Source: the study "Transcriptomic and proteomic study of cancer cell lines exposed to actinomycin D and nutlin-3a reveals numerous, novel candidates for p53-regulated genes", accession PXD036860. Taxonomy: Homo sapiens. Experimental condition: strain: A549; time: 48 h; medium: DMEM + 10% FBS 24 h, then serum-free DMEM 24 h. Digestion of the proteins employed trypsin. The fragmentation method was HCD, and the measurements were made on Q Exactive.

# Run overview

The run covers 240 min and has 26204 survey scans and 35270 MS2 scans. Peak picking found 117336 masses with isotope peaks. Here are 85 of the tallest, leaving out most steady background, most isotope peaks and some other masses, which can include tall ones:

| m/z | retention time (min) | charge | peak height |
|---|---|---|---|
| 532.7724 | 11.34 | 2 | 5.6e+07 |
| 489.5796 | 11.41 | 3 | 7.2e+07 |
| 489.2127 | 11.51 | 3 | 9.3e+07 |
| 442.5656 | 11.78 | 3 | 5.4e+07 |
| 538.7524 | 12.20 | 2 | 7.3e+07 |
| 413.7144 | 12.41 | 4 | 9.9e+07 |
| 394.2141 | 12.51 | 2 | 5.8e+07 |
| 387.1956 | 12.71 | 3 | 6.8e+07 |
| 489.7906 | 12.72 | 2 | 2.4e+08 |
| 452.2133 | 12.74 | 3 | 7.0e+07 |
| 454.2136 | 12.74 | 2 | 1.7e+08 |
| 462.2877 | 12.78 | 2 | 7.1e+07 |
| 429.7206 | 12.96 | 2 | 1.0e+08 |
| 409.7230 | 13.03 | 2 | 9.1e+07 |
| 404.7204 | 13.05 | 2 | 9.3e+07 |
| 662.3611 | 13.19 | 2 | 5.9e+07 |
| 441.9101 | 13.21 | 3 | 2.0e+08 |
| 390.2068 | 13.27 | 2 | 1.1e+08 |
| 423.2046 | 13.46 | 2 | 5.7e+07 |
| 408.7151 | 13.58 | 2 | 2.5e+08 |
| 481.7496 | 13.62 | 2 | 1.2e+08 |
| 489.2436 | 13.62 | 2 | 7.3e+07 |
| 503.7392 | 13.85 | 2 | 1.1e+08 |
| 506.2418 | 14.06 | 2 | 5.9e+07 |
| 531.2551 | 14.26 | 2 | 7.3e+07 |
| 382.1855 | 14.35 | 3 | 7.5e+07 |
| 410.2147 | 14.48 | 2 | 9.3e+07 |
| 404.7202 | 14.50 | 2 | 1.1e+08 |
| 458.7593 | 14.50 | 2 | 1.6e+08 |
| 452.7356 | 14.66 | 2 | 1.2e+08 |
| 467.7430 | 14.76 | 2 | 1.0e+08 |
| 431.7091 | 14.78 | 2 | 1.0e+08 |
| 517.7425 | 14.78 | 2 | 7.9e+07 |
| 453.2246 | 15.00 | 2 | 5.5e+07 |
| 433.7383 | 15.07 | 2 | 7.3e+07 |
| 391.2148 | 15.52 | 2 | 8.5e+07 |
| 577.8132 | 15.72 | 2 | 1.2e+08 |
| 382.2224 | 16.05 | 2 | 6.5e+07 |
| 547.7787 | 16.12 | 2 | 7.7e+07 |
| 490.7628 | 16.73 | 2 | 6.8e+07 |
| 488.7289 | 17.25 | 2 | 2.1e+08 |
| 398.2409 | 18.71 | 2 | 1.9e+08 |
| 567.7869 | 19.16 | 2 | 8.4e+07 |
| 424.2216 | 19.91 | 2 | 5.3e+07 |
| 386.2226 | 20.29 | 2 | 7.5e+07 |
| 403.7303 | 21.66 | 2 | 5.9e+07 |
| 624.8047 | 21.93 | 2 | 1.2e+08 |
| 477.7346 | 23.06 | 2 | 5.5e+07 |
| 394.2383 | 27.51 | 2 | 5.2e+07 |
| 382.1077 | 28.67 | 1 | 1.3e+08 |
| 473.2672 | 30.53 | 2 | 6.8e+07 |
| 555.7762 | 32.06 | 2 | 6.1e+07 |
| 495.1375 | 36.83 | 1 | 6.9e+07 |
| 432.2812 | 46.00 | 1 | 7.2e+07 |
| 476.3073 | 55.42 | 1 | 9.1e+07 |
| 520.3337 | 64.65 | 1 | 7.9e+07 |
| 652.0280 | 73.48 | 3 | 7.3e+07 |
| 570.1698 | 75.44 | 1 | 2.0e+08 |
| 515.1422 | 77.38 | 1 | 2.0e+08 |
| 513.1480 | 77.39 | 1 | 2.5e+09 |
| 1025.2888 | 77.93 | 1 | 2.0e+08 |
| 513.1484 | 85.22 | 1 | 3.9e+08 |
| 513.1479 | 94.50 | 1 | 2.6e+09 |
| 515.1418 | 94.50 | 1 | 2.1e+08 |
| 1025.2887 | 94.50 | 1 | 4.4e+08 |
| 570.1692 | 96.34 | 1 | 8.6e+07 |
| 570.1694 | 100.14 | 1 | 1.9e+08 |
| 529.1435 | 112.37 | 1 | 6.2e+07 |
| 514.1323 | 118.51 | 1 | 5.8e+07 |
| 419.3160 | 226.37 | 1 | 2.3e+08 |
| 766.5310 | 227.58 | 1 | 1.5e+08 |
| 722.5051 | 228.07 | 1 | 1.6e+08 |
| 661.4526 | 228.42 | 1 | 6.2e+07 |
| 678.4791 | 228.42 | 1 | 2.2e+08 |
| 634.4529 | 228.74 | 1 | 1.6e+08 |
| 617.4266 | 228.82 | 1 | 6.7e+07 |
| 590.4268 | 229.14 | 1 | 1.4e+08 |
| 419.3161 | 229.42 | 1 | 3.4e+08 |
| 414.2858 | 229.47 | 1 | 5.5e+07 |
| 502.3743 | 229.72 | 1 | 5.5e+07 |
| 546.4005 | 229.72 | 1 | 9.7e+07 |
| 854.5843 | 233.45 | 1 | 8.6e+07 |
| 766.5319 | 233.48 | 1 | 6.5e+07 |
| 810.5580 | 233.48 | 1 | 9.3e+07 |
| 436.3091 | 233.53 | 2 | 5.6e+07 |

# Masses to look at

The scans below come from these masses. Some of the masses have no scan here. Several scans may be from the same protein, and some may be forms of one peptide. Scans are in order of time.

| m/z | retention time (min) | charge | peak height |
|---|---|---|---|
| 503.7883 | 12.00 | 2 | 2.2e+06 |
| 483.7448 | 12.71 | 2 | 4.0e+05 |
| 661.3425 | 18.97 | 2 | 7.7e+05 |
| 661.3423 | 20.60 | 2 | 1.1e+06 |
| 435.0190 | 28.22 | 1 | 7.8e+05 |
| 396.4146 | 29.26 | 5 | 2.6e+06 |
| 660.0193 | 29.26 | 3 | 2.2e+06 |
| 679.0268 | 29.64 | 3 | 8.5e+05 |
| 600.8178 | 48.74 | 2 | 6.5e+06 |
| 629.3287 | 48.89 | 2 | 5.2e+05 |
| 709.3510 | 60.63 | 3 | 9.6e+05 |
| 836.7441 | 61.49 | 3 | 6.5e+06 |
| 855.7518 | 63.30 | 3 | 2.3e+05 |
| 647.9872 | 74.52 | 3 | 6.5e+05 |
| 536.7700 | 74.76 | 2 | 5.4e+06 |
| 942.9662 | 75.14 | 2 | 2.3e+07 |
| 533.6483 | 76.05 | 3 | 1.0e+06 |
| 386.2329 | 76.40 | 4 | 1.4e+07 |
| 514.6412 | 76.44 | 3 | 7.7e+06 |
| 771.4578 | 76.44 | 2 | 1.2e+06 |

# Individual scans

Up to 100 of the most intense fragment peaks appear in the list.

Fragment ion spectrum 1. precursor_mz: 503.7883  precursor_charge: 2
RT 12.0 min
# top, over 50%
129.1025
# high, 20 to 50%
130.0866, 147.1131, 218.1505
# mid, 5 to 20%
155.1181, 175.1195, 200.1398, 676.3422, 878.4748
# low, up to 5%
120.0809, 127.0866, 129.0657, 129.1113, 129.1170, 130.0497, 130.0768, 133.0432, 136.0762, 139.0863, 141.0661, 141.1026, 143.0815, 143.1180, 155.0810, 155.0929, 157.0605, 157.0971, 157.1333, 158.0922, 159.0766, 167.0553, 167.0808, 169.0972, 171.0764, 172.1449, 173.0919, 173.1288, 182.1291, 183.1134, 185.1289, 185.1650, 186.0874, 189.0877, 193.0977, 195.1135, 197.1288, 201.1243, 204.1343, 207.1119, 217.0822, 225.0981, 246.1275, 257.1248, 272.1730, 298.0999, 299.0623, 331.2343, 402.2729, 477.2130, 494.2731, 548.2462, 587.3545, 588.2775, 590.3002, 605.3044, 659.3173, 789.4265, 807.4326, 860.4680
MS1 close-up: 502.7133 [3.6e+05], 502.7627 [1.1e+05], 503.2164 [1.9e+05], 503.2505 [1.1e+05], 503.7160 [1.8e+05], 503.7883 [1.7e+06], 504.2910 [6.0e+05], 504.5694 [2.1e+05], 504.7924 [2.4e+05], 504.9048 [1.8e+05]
Top hit: unidentified

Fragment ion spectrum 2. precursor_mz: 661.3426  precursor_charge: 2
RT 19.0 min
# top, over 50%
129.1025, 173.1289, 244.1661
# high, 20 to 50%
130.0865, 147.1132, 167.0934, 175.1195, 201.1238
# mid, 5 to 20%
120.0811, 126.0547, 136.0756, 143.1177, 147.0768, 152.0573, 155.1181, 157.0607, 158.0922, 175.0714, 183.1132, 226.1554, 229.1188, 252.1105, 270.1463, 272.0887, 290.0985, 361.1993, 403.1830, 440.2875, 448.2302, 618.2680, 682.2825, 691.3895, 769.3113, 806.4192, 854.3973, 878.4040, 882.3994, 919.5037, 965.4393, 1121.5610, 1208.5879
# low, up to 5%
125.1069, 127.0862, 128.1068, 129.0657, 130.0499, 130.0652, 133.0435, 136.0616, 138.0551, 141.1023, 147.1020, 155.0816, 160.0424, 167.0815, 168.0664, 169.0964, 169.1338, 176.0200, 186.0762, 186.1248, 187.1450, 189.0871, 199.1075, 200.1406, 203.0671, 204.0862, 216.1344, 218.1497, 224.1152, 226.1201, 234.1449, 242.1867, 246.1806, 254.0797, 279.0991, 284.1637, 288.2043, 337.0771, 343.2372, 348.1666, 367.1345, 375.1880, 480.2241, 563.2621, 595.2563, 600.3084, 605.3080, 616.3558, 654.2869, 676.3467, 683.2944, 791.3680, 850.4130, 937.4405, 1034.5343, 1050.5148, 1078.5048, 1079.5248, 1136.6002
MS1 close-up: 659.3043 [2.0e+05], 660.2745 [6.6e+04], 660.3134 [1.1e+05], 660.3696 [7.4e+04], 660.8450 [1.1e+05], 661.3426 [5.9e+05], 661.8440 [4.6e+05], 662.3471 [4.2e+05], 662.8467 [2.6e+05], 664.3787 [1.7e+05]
Top hit: ISSDLDGH[Carbamidomethyl]PVPK
Posterior probability: 75%
From: Transketolase (TKT, P29401), if the peptide is right
Explained peaks: 129.10 = y1-H2O | 130.09 = y1-NH3 | 147.08 = internal SS-CO | 147.11 = y1 | 157.06 = internal SS-H2O | 173.13 = a2 | 175.07 = internal SS | 183.11 = b2-H2O | 201.12 = b2 | 203.07 = internal SD | 224.12 = internal GH[Carbamidomethyl]-CO | 226.16 = y2-H2O | 229.12 = internal DL | 244.17 = y2 | 252.11 = internal GH[Carbamidomethyl] | 270.15 = b3-H2O | 272.09 = internal SSD-H2O | 290.10 = internal SSD | 343.24 = y3 | 367.13 = internal DGH[Carbamidomethyl] | 375.19 = a4 | 403.18 = b4 | 440.29 = y4 | 448.23 = internal GH[Carbamidomethyl]PV | 480.22 = internal LDGH[Carbamidomethyl] | 691.39 = y6 | 806.42 = y7 | 854.40 = a8 | 882.40 = b8 | 919.50 = y8 | 1034.53 = y9 | 1121.56 = y10 | 1208.59 = y11

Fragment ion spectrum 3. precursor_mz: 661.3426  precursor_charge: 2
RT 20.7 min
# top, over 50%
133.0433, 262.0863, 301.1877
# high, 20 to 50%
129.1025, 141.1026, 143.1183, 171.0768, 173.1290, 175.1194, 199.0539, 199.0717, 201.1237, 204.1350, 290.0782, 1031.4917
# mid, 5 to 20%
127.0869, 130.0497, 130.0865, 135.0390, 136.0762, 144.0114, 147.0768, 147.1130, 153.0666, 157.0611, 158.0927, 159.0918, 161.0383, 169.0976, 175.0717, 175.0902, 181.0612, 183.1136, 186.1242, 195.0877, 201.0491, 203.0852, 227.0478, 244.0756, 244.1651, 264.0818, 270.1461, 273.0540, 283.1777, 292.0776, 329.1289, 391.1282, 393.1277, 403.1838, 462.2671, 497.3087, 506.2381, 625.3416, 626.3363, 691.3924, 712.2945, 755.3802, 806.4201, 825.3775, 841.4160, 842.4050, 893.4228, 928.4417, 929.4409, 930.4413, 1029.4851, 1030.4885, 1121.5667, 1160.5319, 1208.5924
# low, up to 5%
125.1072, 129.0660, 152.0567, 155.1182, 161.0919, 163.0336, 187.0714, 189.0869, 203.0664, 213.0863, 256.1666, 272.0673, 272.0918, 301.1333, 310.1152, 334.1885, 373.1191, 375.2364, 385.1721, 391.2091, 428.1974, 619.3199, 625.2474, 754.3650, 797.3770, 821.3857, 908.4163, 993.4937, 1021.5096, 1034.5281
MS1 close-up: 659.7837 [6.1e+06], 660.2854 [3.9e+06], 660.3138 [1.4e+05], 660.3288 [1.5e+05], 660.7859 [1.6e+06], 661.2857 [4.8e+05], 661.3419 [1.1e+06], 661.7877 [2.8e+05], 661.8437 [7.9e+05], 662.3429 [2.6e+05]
Top hit: not identified

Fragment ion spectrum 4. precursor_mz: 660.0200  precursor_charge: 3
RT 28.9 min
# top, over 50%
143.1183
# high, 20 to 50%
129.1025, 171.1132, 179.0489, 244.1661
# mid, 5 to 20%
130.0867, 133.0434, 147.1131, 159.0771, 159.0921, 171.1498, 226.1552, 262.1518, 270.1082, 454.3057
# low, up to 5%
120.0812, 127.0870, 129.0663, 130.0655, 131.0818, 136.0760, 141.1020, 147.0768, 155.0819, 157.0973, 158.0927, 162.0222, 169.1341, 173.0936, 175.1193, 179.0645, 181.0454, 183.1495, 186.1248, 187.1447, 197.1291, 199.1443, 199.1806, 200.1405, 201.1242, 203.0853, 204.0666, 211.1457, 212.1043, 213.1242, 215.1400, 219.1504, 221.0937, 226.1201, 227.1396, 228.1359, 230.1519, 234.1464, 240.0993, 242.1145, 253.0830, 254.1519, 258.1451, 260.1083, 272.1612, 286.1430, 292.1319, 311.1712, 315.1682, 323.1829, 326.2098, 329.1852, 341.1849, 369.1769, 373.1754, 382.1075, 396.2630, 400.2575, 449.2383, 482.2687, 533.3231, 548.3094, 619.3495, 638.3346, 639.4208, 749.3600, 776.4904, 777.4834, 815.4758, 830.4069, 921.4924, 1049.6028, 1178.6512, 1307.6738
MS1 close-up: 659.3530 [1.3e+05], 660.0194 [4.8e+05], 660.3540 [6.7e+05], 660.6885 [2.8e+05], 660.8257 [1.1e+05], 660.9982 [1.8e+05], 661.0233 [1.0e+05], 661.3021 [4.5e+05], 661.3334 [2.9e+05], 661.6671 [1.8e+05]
Top hit: GITGVEDKESWHGKPLPK
Posterior probability: 99%
From: Transketolase (TKT, P29401)
Explained peaks: 129.10 = y1-H2O | 130.09 = y1-NH3 | 131.08 = internal TG-CO | 143.12 = a2 | 147.11 = y1 | 157.10 = internal GV | 159.08 = internal TG | 159.09 = Imm-W | 171.11 = b2 | 183.15 = internal PL-CO | 186.12 = internal GK | 187.14 = internal IT-CO | 197.13 = internal IT-H2O | 211.15 = internal PL | 215.14 = internal IT | 226.16 = y2-H2O | 227.14 = y2-NH3 | 230.15 = internal KE-CO | 244.17 = y2 | 254.15 = b3-H2O | 258.15 = internal KE | 272.16 = b3 | 286.14 = internal GVE | 311.17 = b4-H2O | 323.18 = internal HGK | 329.19 = b4 | 373.18 = internal EDK | 396.26 = internal GKPL | 454.31 = y4 | 639.42 = y6 | 776.49 = y7 | 1049.60 = y9 | 1178.65 = y10

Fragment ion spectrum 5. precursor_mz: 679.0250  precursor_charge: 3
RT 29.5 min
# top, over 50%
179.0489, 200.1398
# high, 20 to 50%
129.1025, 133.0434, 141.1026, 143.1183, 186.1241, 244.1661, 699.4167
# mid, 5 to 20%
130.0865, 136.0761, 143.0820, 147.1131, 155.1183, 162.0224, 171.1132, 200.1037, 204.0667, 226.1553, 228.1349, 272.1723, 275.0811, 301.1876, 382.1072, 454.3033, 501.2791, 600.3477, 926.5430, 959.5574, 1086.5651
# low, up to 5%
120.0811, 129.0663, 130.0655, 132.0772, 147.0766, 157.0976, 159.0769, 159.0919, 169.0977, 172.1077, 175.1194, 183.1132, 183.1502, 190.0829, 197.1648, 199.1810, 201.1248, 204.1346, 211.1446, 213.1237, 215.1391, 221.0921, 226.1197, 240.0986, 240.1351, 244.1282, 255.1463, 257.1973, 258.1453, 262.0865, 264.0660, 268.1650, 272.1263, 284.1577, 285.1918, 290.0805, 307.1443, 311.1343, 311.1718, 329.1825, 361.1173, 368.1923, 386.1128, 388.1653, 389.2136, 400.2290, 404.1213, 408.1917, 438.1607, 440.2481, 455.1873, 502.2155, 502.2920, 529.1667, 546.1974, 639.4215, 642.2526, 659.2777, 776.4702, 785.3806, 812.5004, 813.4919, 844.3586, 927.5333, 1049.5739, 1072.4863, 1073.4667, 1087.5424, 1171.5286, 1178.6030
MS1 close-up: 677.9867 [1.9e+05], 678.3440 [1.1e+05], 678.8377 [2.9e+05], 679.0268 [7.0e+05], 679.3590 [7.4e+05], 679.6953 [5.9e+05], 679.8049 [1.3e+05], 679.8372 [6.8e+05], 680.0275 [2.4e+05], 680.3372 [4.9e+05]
Top hit: [Carbamidomethyl]-GITGVEDKESWHGKPLPK
Posterior probability: 40%
From: Transketolase (TKT, P29401), if the peptide is right
Explained peaks: 129.10 = y1-H2O | 130.09 = y1-NH3 | 147.11 = y1 | 159.09 = Imm-W | 200.14 = a2 | 226.16 = y2-H2O | 228.13 = b2 | 240.14 = internal TGV-H2O | 244.17 = y2 | 258.15 = internal TGV | 301.19 = a3 | 311.17 = b3-H2O | 329.18 = b3 | 368.19 = b4-H2O | 454.30 = y4 | 502.22 = internal EDKE | 639.42 = y6

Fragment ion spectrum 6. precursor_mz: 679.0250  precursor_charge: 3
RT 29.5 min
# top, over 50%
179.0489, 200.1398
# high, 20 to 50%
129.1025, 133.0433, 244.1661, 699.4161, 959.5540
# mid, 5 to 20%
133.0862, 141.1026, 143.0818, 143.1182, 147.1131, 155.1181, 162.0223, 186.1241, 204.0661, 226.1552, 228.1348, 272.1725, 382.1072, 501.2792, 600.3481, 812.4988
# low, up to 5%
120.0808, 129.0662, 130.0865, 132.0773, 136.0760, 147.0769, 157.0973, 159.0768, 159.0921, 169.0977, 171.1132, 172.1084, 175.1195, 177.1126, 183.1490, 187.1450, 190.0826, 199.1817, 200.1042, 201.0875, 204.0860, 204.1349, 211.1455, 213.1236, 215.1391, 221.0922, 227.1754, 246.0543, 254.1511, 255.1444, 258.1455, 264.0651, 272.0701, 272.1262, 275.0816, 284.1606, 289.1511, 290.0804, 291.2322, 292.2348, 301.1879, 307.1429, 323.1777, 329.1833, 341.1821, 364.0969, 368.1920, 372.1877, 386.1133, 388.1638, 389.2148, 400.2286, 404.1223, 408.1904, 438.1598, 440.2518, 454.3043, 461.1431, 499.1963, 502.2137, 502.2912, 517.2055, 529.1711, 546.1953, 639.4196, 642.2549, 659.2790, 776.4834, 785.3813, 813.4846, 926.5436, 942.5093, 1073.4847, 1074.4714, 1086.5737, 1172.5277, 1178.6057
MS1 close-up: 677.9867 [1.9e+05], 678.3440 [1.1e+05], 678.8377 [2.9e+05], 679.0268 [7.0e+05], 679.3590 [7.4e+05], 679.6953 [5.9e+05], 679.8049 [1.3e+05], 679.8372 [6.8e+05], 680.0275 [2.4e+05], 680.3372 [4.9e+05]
Top hit: [Carbamidomethyl]-GITGVEDKESWHGKPLPK
Posterior probability: 35%
From: Transketolase (TKT, P29401), if the peptide is right
Explained peaks: 129.10 = y1-H2O | 130.09 = y1-NH3 | 147.11 = y1 | 159.09 = Imm-W | 200.14 = a2 | 226.16 = y2-H2O | 228.13 = b2 | 244.17 = y2 | 258.15 = internal TGV | 301.19 = a3 | 329.18 = b3 | 368.19 = b4-H2O | 454.30 = y4 | 502.21 = internal EDKE | 639.42 = y6 | 776.48 = y7

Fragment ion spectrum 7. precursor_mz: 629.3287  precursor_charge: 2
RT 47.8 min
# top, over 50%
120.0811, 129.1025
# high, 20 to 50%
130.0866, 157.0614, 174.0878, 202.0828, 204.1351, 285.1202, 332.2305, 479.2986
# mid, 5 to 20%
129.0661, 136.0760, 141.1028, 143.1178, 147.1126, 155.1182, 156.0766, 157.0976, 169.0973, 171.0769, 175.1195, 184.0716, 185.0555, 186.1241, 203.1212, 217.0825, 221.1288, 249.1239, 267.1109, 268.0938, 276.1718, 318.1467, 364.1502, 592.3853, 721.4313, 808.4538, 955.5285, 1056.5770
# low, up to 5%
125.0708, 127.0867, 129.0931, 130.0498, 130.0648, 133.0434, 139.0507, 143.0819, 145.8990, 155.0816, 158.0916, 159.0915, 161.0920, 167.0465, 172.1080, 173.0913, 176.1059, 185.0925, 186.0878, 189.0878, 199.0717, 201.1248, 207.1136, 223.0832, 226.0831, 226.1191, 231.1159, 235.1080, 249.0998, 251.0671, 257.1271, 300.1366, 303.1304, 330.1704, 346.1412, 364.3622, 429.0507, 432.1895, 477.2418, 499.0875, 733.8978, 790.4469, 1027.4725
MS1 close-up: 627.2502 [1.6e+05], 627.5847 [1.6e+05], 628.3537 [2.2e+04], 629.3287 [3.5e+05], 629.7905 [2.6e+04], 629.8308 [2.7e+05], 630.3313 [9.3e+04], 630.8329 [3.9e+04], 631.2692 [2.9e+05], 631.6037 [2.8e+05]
Top hit: NSTFSEIFK[Carbamidomethyl]K
Posterior probability: 75%
From: Transketolase (TKT, P29401), if the peptide is right
Explained peaks: 120.08 = Imm-F | 129.10 = y1-H2O | 130.09 = y1-NH3 | 147.11 = y1 | 161.09 = internal ST-CO | 171.08 = internal ST-H2O | 174.09 = a2 | 184.07 = b2-H2O | 185.06 = b2-NH3 | 189.09 = internal ST | 199.07 = internal SE-H2O | 202.08 = b2 | 207.11 = internal FS-CO | 217.08 = internal SE | 221.13 = internal TF-CO | 231.12 = internal TF-H2O | 235.11 = internal FS | 249.12 = internal TF | 285.12 = b3-H2O | 303.13 = b3 | 332.23 = y2 | 346.14 = internal FSE-H2O | 364.15 = internal FSE | 432.19 = b4-H2O | 479.30 = y3 | 592.39 = y4 | 721.43 = y5 | 790.45 = y6-H2O | 808.45 = y6 | 955.53 = y7 | 1056.58 = y8

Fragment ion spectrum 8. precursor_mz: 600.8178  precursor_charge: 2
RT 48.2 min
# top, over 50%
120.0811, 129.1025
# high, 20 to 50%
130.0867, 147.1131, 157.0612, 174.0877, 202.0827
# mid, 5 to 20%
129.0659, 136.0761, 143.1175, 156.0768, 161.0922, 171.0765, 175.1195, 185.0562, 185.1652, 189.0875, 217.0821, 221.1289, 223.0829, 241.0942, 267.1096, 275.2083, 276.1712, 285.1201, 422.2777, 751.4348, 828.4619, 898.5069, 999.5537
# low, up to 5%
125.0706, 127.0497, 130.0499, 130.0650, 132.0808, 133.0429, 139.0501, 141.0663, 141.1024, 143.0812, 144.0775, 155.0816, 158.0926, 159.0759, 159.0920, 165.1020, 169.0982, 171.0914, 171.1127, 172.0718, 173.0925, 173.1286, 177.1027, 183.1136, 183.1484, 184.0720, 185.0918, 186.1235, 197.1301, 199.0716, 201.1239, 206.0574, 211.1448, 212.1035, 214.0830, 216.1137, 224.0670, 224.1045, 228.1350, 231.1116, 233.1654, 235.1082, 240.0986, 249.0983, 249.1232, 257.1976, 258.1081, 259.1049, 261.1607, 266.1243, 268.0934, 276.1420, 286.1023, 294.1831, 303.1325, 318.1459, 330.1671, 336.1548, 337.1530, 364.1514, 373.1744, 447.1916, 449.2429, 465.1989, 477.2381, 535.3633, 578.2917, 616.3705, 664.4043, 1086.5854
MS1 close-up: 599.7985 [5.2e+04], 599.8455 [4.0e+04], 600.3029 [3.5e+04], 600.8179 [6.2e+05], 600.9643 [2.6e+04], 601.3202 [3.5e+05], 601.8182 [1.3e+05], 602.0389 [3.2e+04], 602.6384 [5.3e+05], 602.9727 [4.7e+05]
Top hit: NSTFSEIFKK
Posterior probability: 99%
From: Transketolase (TKT, P29401)
Explained peaks: 120.08 = Imm-F | 129.10 = y1-H2O | 130.09 = y1-NH3 | 147.11 = y1 | 161.09 = internal ST-CO | 171.08 = internal ST-H2O | 174.09 = a2 | 184.07 = b2-H2O | 185.06 = b2-NH3 | 189.09 = internal ST | 199.07 = internal SE-H2O | 202.08 = b2 | 217.08 = internal SE | 221.13 = internal TF-CO | 231.11 = internal TF-H2O | 233.17 = internal IF-CO | 235.11 = internal FS | 249.12 = internal TF | 257.20 = y2-H2O | 261.16 = internal IF | 275.21 = y2 | 276.17 = internal FK | 285.12 = b3-H2O | 286.10 = b3-NH3 | 303.13 = b3 | 318.15 = internal STF-H2O | 330.17 = internal SEI | 336.15 = internal STF | 364.15 = internal FSE | 422.28 = y3 | 465.20 = internal TFSE | 477.24 = internal FSEI | 535.36 = y4 | 664.40 = y5 | 751.43 = y6 | 898.51 = y7 | 999.55 = y8 | 1086.59 = y9

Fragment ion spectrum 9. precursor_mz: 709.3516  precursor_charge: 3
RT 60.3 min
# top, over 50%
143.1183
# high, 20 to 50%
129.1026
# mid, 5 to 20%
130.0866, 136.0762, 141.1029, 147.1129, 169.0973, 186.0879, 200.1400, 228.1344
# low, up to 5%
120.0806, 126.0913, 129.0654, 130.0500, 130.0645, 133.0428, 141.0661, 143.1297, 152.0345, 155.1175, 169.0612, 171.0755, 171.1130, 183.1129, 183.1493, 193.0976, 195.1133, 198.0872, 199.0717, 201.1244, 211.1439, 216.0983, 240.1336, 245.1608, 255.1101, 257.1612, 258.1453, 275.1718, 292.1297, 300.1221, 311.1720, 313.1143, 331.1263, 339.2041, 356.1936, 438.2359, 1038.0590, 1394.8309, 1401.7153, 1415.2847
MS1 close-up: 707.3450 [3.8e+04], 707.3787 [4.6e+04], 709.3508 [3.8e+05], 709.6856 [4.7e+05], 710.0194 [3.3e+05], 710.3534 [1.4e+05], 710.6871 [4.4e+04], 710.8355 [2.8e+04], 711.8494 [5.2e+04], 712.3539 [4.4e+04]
Top hit: [Carbamidomethyl]-LGQSDPAPLQHQMDIYQK
Posterior probability: 40%
From: Transketolase (TKT, P29401), if the peptide is right
Explained peaks: 129.10 = y1-H2O | 130.09 = y1-NH3 | 136.08 = Imm-Y | 141.10 = internal PA-CO | 143.12 = a1 | 147.11 = y1 | 169.10 = internal PA | 171.11 = b1 | 183.15 = internal PL-CO | 186.09 = internal GQ | 198.09 = internal QS-H2O | 200.14 = a2 | 211.14 = internal PL | 216.10 = internal QS | 228.13 = b2 | 257.16 = y2-H2O | 258.15 = y2-NH3 | 275.17 = y2 | 292.13 = internal YQ | 300.12 = internal SDP | 313.11 = internal QSD-H2O | 331.13 = internal QSD | 339.20 = internal PLQ | 356.19 = b3 | 438.24 = y3

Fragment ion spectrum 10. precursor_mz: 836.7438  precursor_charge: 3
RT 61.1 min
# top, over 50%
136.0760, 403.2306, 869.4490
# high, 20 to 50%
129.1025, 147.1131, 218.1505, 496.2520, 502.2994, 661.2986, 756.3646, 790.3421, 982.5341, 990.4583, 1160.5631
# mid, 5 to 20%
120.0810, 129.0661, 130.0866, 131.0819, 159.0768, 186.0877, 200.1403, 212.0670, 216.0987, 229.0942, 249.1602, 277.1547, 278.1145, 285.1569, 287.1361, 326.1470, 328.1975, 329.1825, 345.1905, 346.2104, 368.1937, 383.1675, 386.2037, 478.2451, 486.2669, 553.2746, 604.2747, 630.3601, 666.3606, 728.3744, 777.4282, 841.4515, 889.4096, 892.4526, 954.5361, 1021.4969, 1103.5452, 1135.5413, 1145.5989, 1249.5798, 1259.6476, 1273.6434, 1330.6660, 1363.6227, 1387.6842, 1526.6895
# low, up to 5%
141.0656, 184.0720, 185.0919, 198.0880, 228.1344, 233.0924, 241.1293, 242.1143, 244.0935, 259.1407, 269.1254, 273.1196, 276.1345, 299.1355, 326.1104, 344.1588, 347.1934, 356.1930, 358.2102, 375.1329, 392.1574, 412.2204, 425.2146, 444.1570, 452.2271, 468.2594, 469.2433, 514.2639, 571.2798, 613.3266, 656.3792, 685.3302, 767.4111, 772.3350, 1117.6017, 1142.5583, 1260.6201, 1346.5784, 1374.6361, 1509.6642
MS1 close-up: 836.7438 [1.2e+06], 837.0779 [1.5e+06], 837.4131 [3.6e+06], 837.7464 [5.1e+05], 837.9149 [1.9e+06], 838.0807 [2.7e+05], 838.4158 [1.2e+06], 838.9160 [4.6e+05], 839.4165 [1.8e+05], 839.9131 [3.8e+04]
Top hit: TSRPENAIIYNNNEDFQVGQAK
Posterior probability: 99%
From: Transketolase (TKT, P29401)
Explained peaks: 120.08 = Imm-F | 129.10 = y1-H2O | 130.09 = y1-NH3 | 136.08 = Imm-Y | 147.11 = y1 | 200.14 = y2-H2O | 216.10 = internal EN-CO | 218.15 = y2 | 228.13 = internal QV | 229.09 = internal NN | 244.09 = internal EN | 249.16 = internal IY-CO | 276.13 = internal FQ | 277.15 = internal IY | 278.11 = internal YN | 285.16 = internal QVG | 328.20 = y3-H2O | 329.18 = y3-NH3 | 345.19 = b3 | 346.21 = y3 | 356.19 = internal VGQA | 386.20 = y4-NH3 | 392.16 = internal YNN | 403.23 = y4 | 425.21 = b4-NH3 | 502.30 = y5 | 553.27 = b5-H2O | 571.28 = b5 | 613.33 = y6-NH3 | 630.36 = y6 | 685.33 = b6 | 728.37 = a7 | 756.36 = b7 | 777.43 = y7 | 841.45 = a8 | 869.45 = b8 | 892.45 = y8 | 954.54 = a9 | 982.53 = b9 | 1021.50 = y9 | 1117.60 = a10 | 1135.54 = y10 | 1145.60 = b10 | 1160.56 = y20++ | 1249.58 = y11 | 1259.65 = b11 | 1363.62 = y12 | 1509.66 = y13-NH3 | 1526.69 = y13
Probably mixed in: GAGTGGLGLTVEGPC[Carbamidomethyl]EAK, charge 2, m/z 837.41; its peaks: 129.07 = b2 | 186.09 = b3 | 287.14 = b4 | 344.16 = b5 | 347.19 = y3 | 514.26 = b7 | 604.27 = y5 | 661.30 = y6 | 790.34 = y7 | 889.41 = y8 | 990.46 = y9 | 1103.55 = y10 | 1273.64 = y12 | 1330.67 = y13 | 1387.68 = y14

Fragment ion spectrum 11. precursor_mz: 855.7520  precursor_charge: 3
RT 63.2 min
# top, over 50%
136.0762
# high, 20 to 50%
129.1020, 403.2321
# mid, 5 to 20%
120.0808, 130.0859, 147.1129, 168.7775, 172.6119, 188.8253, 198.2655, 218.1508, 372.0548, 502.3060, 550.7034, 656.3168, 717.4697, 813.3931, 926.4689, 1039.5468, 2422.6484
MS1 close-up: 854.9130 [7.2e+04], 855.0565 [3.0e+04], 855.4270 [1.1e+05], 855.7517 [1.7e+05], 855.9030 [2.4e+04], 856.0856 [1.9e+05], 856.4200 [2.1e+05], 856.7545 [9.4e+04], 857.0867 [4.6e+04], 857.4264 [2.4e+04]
Top hit: [Carbamidomethyl]-TSRPENAIIYNNNEDFQVGQAK
Posterior probability: 35%
From: Transketolase (TKT, P29401), if the peptide is right
Explained peaks: 120.08 = Imm-F | 129.10 = y1-H2O | 130.09 = y1-NH3 | 136.08 = Imm-Y | 147.11 = y1 | 218.15 = y2 | 403.23 = y4 | 502.31 = y5 | 813.39 = b7 | 926.47 = b8 | 1039.55 = b9

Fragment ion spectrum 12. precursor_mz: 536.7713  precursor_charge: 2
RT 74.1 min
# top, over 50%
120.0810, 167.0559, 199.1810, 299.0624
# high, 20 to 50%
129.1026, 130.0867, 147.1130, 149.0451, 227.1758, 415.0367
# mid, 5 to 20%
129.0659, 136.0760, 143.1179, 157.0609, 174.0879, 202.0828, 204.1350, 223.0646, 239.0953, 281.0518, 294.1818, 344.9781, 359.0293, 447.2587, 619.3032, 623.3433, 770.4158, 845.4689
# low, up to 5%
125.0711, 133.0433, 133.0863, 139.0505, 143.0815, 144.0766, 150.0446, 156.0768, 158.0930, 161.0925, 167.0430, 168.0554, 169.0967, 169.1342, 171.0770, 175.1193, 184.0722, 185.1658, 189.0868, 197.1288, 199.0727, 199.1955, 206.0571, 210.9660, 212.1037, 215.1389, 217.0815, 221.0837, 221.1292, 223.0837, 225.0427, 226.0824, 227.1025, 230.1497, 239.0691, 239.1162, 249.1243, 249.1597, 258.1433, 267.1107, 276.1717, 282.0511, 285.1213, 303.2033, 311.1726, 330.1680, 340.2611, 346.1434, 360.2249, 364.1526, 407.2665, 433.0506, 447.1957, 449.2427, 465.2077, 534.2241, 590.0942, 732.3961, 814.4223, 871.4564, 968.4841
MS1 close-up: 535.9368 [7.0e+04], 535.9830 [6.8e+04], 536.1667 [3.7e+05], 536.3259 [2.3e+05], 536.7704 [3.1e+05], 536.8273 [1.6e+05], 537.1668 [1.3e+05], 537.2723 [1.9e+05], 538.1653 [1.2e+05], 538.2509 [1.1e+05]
Compared with scan 8, this peptide measures about 128.09 Da lighter. Recurring here: that scan's b2 and y1. Shifted by that mass: scan 8's y3 to 294.18 (y2 here), y4 to 407.27 (y3 here), y6 to 623.34 (y5 here), y7 to 770.42 (y6 here), y8 to 871.46 (y7 here).
Top hit: NSTFSEIFK
Posterior probability: 99%
From: Transketolase (TKT, P29401)
Explained peaks: 120.08 = Imm-F | 129.10 = y1-H2O | 130.09 = y1-NH3 | 147.11 = y1 | 174.09 = a2 | 184.07 = b2-H2O | 202.08 = b2 | 276.17 = y2-H2O | 285.12 = b3-H2O | 294.18 = y2 | 330.17 = internal SEI | 346.14 = internal FSE-H2O | 364.15 = internal FSE | 407.27 = y3 | 623.34 = y5 | 770.42 = y6 | 871.46 = y7

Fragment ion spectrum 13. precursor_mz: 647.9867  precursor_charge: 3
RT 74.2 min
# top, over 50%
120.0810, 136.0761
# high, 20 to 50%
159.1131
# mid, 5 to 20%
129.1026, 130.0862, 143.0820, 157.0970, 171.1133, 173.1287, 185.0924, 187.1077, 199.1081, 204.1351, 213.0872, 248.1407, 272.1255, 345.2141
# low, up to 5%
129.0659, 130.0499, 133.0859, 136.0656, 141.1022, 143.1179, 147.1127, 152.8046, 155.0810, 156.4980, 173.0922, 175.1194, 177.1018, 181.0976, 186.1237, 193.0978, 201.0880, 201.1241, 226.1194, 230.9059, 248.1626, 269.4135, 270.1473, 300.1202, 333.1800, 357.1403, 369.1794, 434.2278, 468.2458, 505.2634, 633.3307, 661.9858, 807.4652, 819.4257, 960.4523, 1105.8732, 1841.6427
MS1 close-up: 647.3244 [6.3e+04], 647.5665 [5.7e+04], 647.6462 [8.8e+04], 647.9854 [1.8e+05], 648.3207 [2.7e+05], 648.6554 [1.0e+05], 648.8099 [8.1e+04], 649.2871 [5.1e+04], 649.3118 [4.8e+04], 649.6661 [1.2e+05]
Top hit: SVPTSTVFYPSDGVATE[Carbamidomethyl]K
Posterior probability: 40%
From: Transketolase (TKT, P29401), if the peptide is right
Explained peaks: 120.08 = Imm-F | 129.10 = y1-H2O | 130.09 = y1-NH3 | 136.08 = Imm-Y | 143.12 = internal VA-CO | 147.11 = y1 | 155.08 = internal AT-H2O | 157.10 = internal GV | 159.11 = a2 | 171.11 = internal VA | 173.09 = internal AT | 173.13 = internal TV-CO | 181.10 = internal PT-H2O | 185.09 = internal PS | 187.11 = b2 | 199.11 = internal PT | 201.12 = internal TV | 272.13 = internal DGV | 300.12 = internal PSD | 333.18 = y2 | 357.14 = internal PSDG | 434.23 = y3 | 505.26 = y4 | 819.43 = b8 | 960.45 = y9

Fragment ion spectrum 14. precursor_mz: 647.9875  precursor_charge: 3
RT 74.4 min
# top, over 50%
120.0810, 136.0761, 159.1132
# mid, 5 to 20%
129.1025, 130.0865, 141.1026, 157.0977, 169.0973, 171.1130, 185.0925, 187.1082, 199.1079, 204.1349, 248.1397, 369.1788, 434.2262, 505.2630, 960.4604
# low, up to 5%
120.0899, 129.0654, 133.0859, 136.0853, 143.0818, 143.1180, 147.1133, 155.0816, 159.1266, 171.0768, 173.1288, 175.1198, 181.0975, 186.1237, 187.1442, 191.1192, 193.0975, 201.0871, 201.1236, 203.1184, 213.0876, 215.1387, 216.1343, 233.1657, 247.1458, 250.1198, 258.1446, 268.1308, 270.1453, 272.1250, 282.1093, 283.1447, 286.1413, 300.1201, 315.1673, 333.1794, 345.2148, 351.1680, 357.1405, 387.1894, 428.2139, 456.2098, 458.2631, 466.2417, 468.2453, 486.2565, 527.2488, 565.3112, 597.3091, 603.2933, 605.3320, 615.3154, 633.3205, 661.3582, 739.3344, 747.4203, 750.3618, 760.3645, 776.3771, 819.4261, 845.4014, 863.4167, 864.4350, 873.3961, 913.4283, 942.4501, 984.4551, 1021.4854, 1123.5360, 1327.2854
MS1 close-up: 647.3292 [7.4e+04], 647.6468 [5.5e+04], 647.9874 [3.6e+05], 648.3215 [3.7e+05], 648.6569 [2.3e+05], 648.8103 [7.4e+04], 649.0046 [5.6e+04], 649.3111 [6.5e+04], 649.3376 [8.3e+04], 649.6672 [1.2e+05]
Top hit: SVPTSTVFYPSDGVATE[Carbamidomethyl]K
Posterior probability: 70%
From: Transketolase (TKT, P29401), if the peptide is right
Explained peaks: 120.08 = Imm-F | 129.10 = y1-H2O | 130.09 = y1-NH3 | 136.08 = Imm-Y | 143.12 = internal VA-CO | 147.11 = y1 | 157.10 = internal GV | 159.11 = a2 | 169.10 = b2-H2O | 171.11 = internal VA | 173.13 = internal TV-CO | 181.10 = internal PT-H2O | 185.09 = internal PS | 187.11 = b2 | 199.11 = internal PT | 201.12 = internal TV | 247.15 = internal VF | 268.13 = internal PTS-H2O | 272.13 = internal DGV | 282.11 = internal PSD-H2O | 286.14 = internal PTS | 300.12 = internal PSD | 315.17 = y2-H2O | 333.18 = y2 | 357.14 = internal PSDG | 387.19 = internal PTST | 434.23 = y3 | 456.21 = internal PSDGV | 486.26 = internal PTSTV | 505.26 = y4 | 527.25 = internal PSDGVA | 661.36 = y6 | 776.38 = y7 | 819.43 = b8 | 845.40 = y8-H2O | 863.42 = y8 | 942.45 = y9-H2O | 960.46 = y9 | 1123.54 = y10

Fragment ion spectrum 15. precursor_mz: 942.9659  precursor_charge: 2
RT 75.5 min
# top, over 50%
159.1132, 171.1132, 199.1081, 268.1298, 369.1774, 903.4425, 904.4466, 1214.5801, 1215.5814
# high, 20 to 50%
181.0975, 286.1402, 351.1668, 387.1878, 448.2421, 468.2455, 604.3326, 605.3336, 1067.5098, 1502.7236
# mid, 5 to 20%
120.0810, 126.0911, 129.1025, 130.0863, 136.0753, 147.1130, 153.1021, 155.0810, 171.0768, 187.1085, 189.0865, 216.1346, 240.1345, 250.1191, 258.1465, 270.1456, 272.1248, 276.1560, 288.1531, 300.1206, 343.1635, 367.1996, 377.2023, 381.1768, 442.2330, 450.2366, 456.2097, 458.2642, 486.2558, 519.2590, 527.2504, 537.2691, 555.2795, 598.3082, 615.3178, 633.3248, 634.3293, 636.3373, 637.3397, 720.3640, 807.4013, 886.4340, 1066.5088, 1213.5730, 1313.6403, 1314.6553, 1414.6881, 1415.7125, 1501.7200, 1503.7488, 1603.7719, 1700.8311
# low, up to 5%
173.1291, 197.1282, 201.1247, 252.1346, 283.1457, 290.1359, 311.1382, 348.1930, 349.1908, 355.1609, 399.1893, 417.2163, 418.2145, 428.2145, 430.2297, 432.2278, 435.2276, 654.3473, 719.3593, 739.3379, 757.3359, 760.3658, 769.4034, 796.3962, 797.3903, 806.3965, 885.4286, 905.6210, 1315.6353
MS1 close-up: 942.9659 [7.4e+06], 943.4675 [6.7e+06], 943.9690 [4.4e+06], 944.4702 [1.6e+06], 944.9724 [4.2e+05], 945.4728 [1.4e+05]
Top hit: SVPTSTVFYPSDGVATEK
Posterior probability: 90%
Runners-up: SVPTTSVFYPSDGVATEK (confidence 10%)
Two adjacent residues could be the other way round.
From: Transketolase (TKT, P29401)
Explained peaks (first sequence): 120.08 = Imm-F | 129.10 = y1-H2O | 130.09 = y1-NH3 | 136.08 = Imm-Y | 147.11 = y1 | 159.11 = a2 | 187.11 = b2 | 258.15 = y2-H2O | 268.13 = internal PTS-H2O | 272.12 = internal DGV | 276.16 = y2 | 286.14 = internal PTS | 290.14 = internal TST | 300.12 = internal PSD | 343.16 = internal DGVA | 348.19 = internal TVF | 367.20 = b4-H2O | 377.20 = y3 | 387.19 = internal PTST | 430.23 = y4-H2O | 435.23 = internal STVF | 448.24 = y4 | 456.21 = internal PSDGV | 486.26 = internal PTSTV | 527.25 = internal PSDGVA | 555.28 = b6-H2O | 604.33 = y6 | 633.32 = internal PTSTVF | 654.35 = b7-H2O | 719.36 = y7 | 806.40 = y8 | 885.43 = y9-H2O | 903.44 = y9 | 1066.51 = y10 | 1213.57 = y11

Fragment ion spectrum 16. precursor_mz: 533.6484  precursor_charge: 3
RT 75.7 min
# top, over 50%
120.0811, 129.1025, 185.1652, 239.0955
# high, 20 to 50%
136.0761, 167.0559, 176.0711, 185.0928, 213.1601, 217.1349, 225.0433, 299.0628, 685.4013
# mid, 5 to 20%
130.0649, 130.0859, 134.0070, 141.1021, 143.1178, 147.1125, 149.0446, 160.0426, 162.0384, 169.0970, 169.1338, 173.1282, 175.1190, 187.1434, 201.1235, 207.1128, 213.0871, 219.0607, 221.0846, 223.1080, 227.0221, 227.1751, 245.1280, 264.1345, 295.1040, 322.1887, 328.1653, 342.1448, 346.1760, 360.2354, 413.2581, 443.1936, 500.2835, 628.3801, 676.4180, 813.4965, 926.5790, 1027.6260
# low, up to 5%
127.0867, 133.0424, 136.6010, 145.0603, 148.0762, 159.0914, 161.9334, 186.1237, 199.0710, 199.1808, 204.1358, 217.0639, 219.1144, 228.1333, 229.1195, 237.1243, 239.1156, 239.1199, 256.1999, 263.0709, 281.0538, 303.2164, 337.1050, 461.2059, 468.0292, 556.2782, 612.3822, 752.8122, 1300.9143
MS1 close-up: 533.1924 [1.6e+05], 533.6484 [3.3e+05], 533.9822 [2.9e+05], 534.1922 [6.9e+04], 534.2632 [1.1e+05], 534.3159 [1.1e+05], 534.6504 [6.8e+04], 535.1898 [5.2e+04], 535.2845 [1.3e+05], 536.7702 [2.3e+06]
Top hit: VLDPFTIKPLD[Carbamidomethyl]RK
Posterior probability: 55%
Runners-up: VLDPFTIK[Carbamidomethyl]PLDRK (confidence 10%)
Localization is not certain.
From: Transketolase (TKT, P29401), if the peptide is right
Explained peaks (first sequence): 120.08 = Imm-F | 129.10 = y1-H2O | 130.09 = y1-NH3 | 147.11 = y1 | 185.17 = a2 | 213.16 = b2 | 303.22 = y2 | 328.17 = internal PFT-H2O | 346.18 = internal PFT | 461.21 = internal DPFT | 685.40 = y5 | 813.50 = y6 | 926.58 = y7 | 1027.63 = y8

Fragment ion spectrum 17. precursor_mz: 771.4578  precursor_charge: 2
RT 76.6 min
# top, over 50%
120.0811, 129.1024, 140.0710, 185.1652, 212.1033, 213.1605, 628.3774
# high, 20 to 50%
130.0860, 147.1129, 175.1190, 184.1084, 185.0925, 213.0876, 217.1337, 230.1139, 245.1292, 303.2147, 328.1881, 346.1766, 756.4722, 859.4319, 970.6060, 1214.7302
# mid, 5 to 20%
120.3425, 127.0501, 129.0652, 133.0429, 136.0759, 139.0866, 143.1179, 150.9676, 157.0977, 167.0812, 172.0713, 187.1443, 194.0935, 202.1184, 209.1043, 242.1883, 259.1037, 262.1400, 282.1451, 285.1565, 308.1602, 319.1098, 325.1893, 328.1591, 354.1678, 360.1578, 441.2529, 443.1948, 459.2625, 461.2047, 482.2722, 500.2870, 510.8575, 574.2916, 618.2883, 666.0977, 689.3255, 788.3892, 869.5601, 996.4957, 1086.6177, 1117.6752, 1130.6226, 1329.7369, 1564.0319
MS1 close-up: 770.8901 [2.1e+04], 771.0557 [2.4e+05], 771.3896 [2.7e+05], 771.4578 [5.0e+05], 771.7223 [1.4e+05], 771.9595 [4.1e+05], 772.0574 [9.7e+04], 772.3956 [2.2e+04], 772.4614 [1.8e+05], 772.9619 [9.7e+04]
Top hit: VLDPFTIKPLDRK
Posterior probability: 99%
From: Transketolase (TKT, P29401)
Explained peaks: 120.08 = Imm-F | 129.10 = y1-H2O | 130.09 = y1-NH3 | 147.11 = y1 | 185.17 = a2 | 213.16 = b2 | 303.21 = y2 | 328.19 = b3 | 346.18 = internal PFT | 360.16 = internal DPF | 459.26 = internal PFTI | 461.20 = internal DPFT | 482.27 = internal PLDR | 628.38 = y5 | 756.47 = y6 | 869.56 = y7 | 970.61 = y8 | 1117.68 = y9 | 1214.73 = y10
Probably mixed in: QTIGNSC[Carbamidomethyl]GTIGLIHAVANNQDK, charge 3, m/z 771.06; its peaks: 230.11 = b2 | 262.14 = y2 | 618.29 = y5 | 689.33 = y6 | 788.39 = y7 | 859.43 = y8

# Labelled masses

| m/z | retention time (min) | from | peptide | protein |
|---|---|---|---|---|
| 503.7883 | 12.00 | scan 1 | not assigned | - |
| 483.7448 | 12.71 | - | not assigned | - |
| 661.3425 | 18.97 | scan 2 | ISSDLDGH[Carbamidomethyl]PVPK (uncertain) | TKT, if the peptide is right |
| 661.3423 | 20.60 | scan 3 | not assigned | - |
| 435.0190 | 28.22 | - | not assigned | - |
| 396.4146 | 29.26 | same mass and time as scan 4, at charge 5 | GITGVEDKESWHGKPLPK | TKT |
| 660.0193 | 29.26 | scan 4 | GITGVEDKESWHGKPLPK | TKT |
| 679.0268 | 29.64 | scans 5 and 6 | [Carbamidomethyl]-GITGVEDKESWHGKPLPK (only a guess) | TKT, if the peptide is right |
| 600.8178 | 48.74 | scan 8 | NSTFSEIFKK | TKT |
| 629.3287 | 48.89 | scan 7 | NSTFSEIFK[Carbamidomethyl]K (uncertain) | TKT, if the peptide is right |
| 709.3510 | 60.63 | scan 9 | [Carbamidomethyl]-LGQSDPAPLQHQMDIYQK (only a guess) | TKT, if the peptide is right |
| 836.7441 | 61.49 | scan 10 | TSRPENAIIYNNNEDFQVGQAK | TKT |
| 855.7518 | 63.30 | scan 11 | [Carbamidomethyl]-TSRPENAIIYNNNEDFQVGQAK (only a guess) | TKT, if the peptide is right |
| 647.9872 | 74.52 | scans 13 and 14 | SVPTSTVFYPSDGVATE[Carbamidomethyl]K (uncertain) | TKT, if the peptide is right |
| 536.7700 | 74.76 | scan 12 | NSTFSEIFK | TKT |
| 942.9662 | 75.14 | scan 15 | SVPTSTVFYPSDGVATEK | TKT |
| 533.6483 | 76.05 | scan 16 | VLDPFTIKPLD[Carbamidomethyl]RK (uncertain) | TKT, if the peptide is right |
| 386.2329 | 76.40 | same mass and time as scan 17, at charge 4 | VLDPFTIKPLDRK | TKT |
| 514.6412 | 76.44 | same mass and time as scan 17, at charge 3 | VLDPFTIKPLDRK | TKT |
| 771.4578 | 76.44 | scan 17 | VLDPFTIKPLDRK | TKT |

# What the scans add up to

- Scans 4, 8, 10, 12, 15 and 17: 6 peptides of Transketolase (TKT, P29401). These scans cover residues 247-264, 344-353, 439-456, 472-493 and 531-543 of its 623 residues. Scans 2, 5, 6, 7, 9, 11, 13, 14 and 16 may belong here too.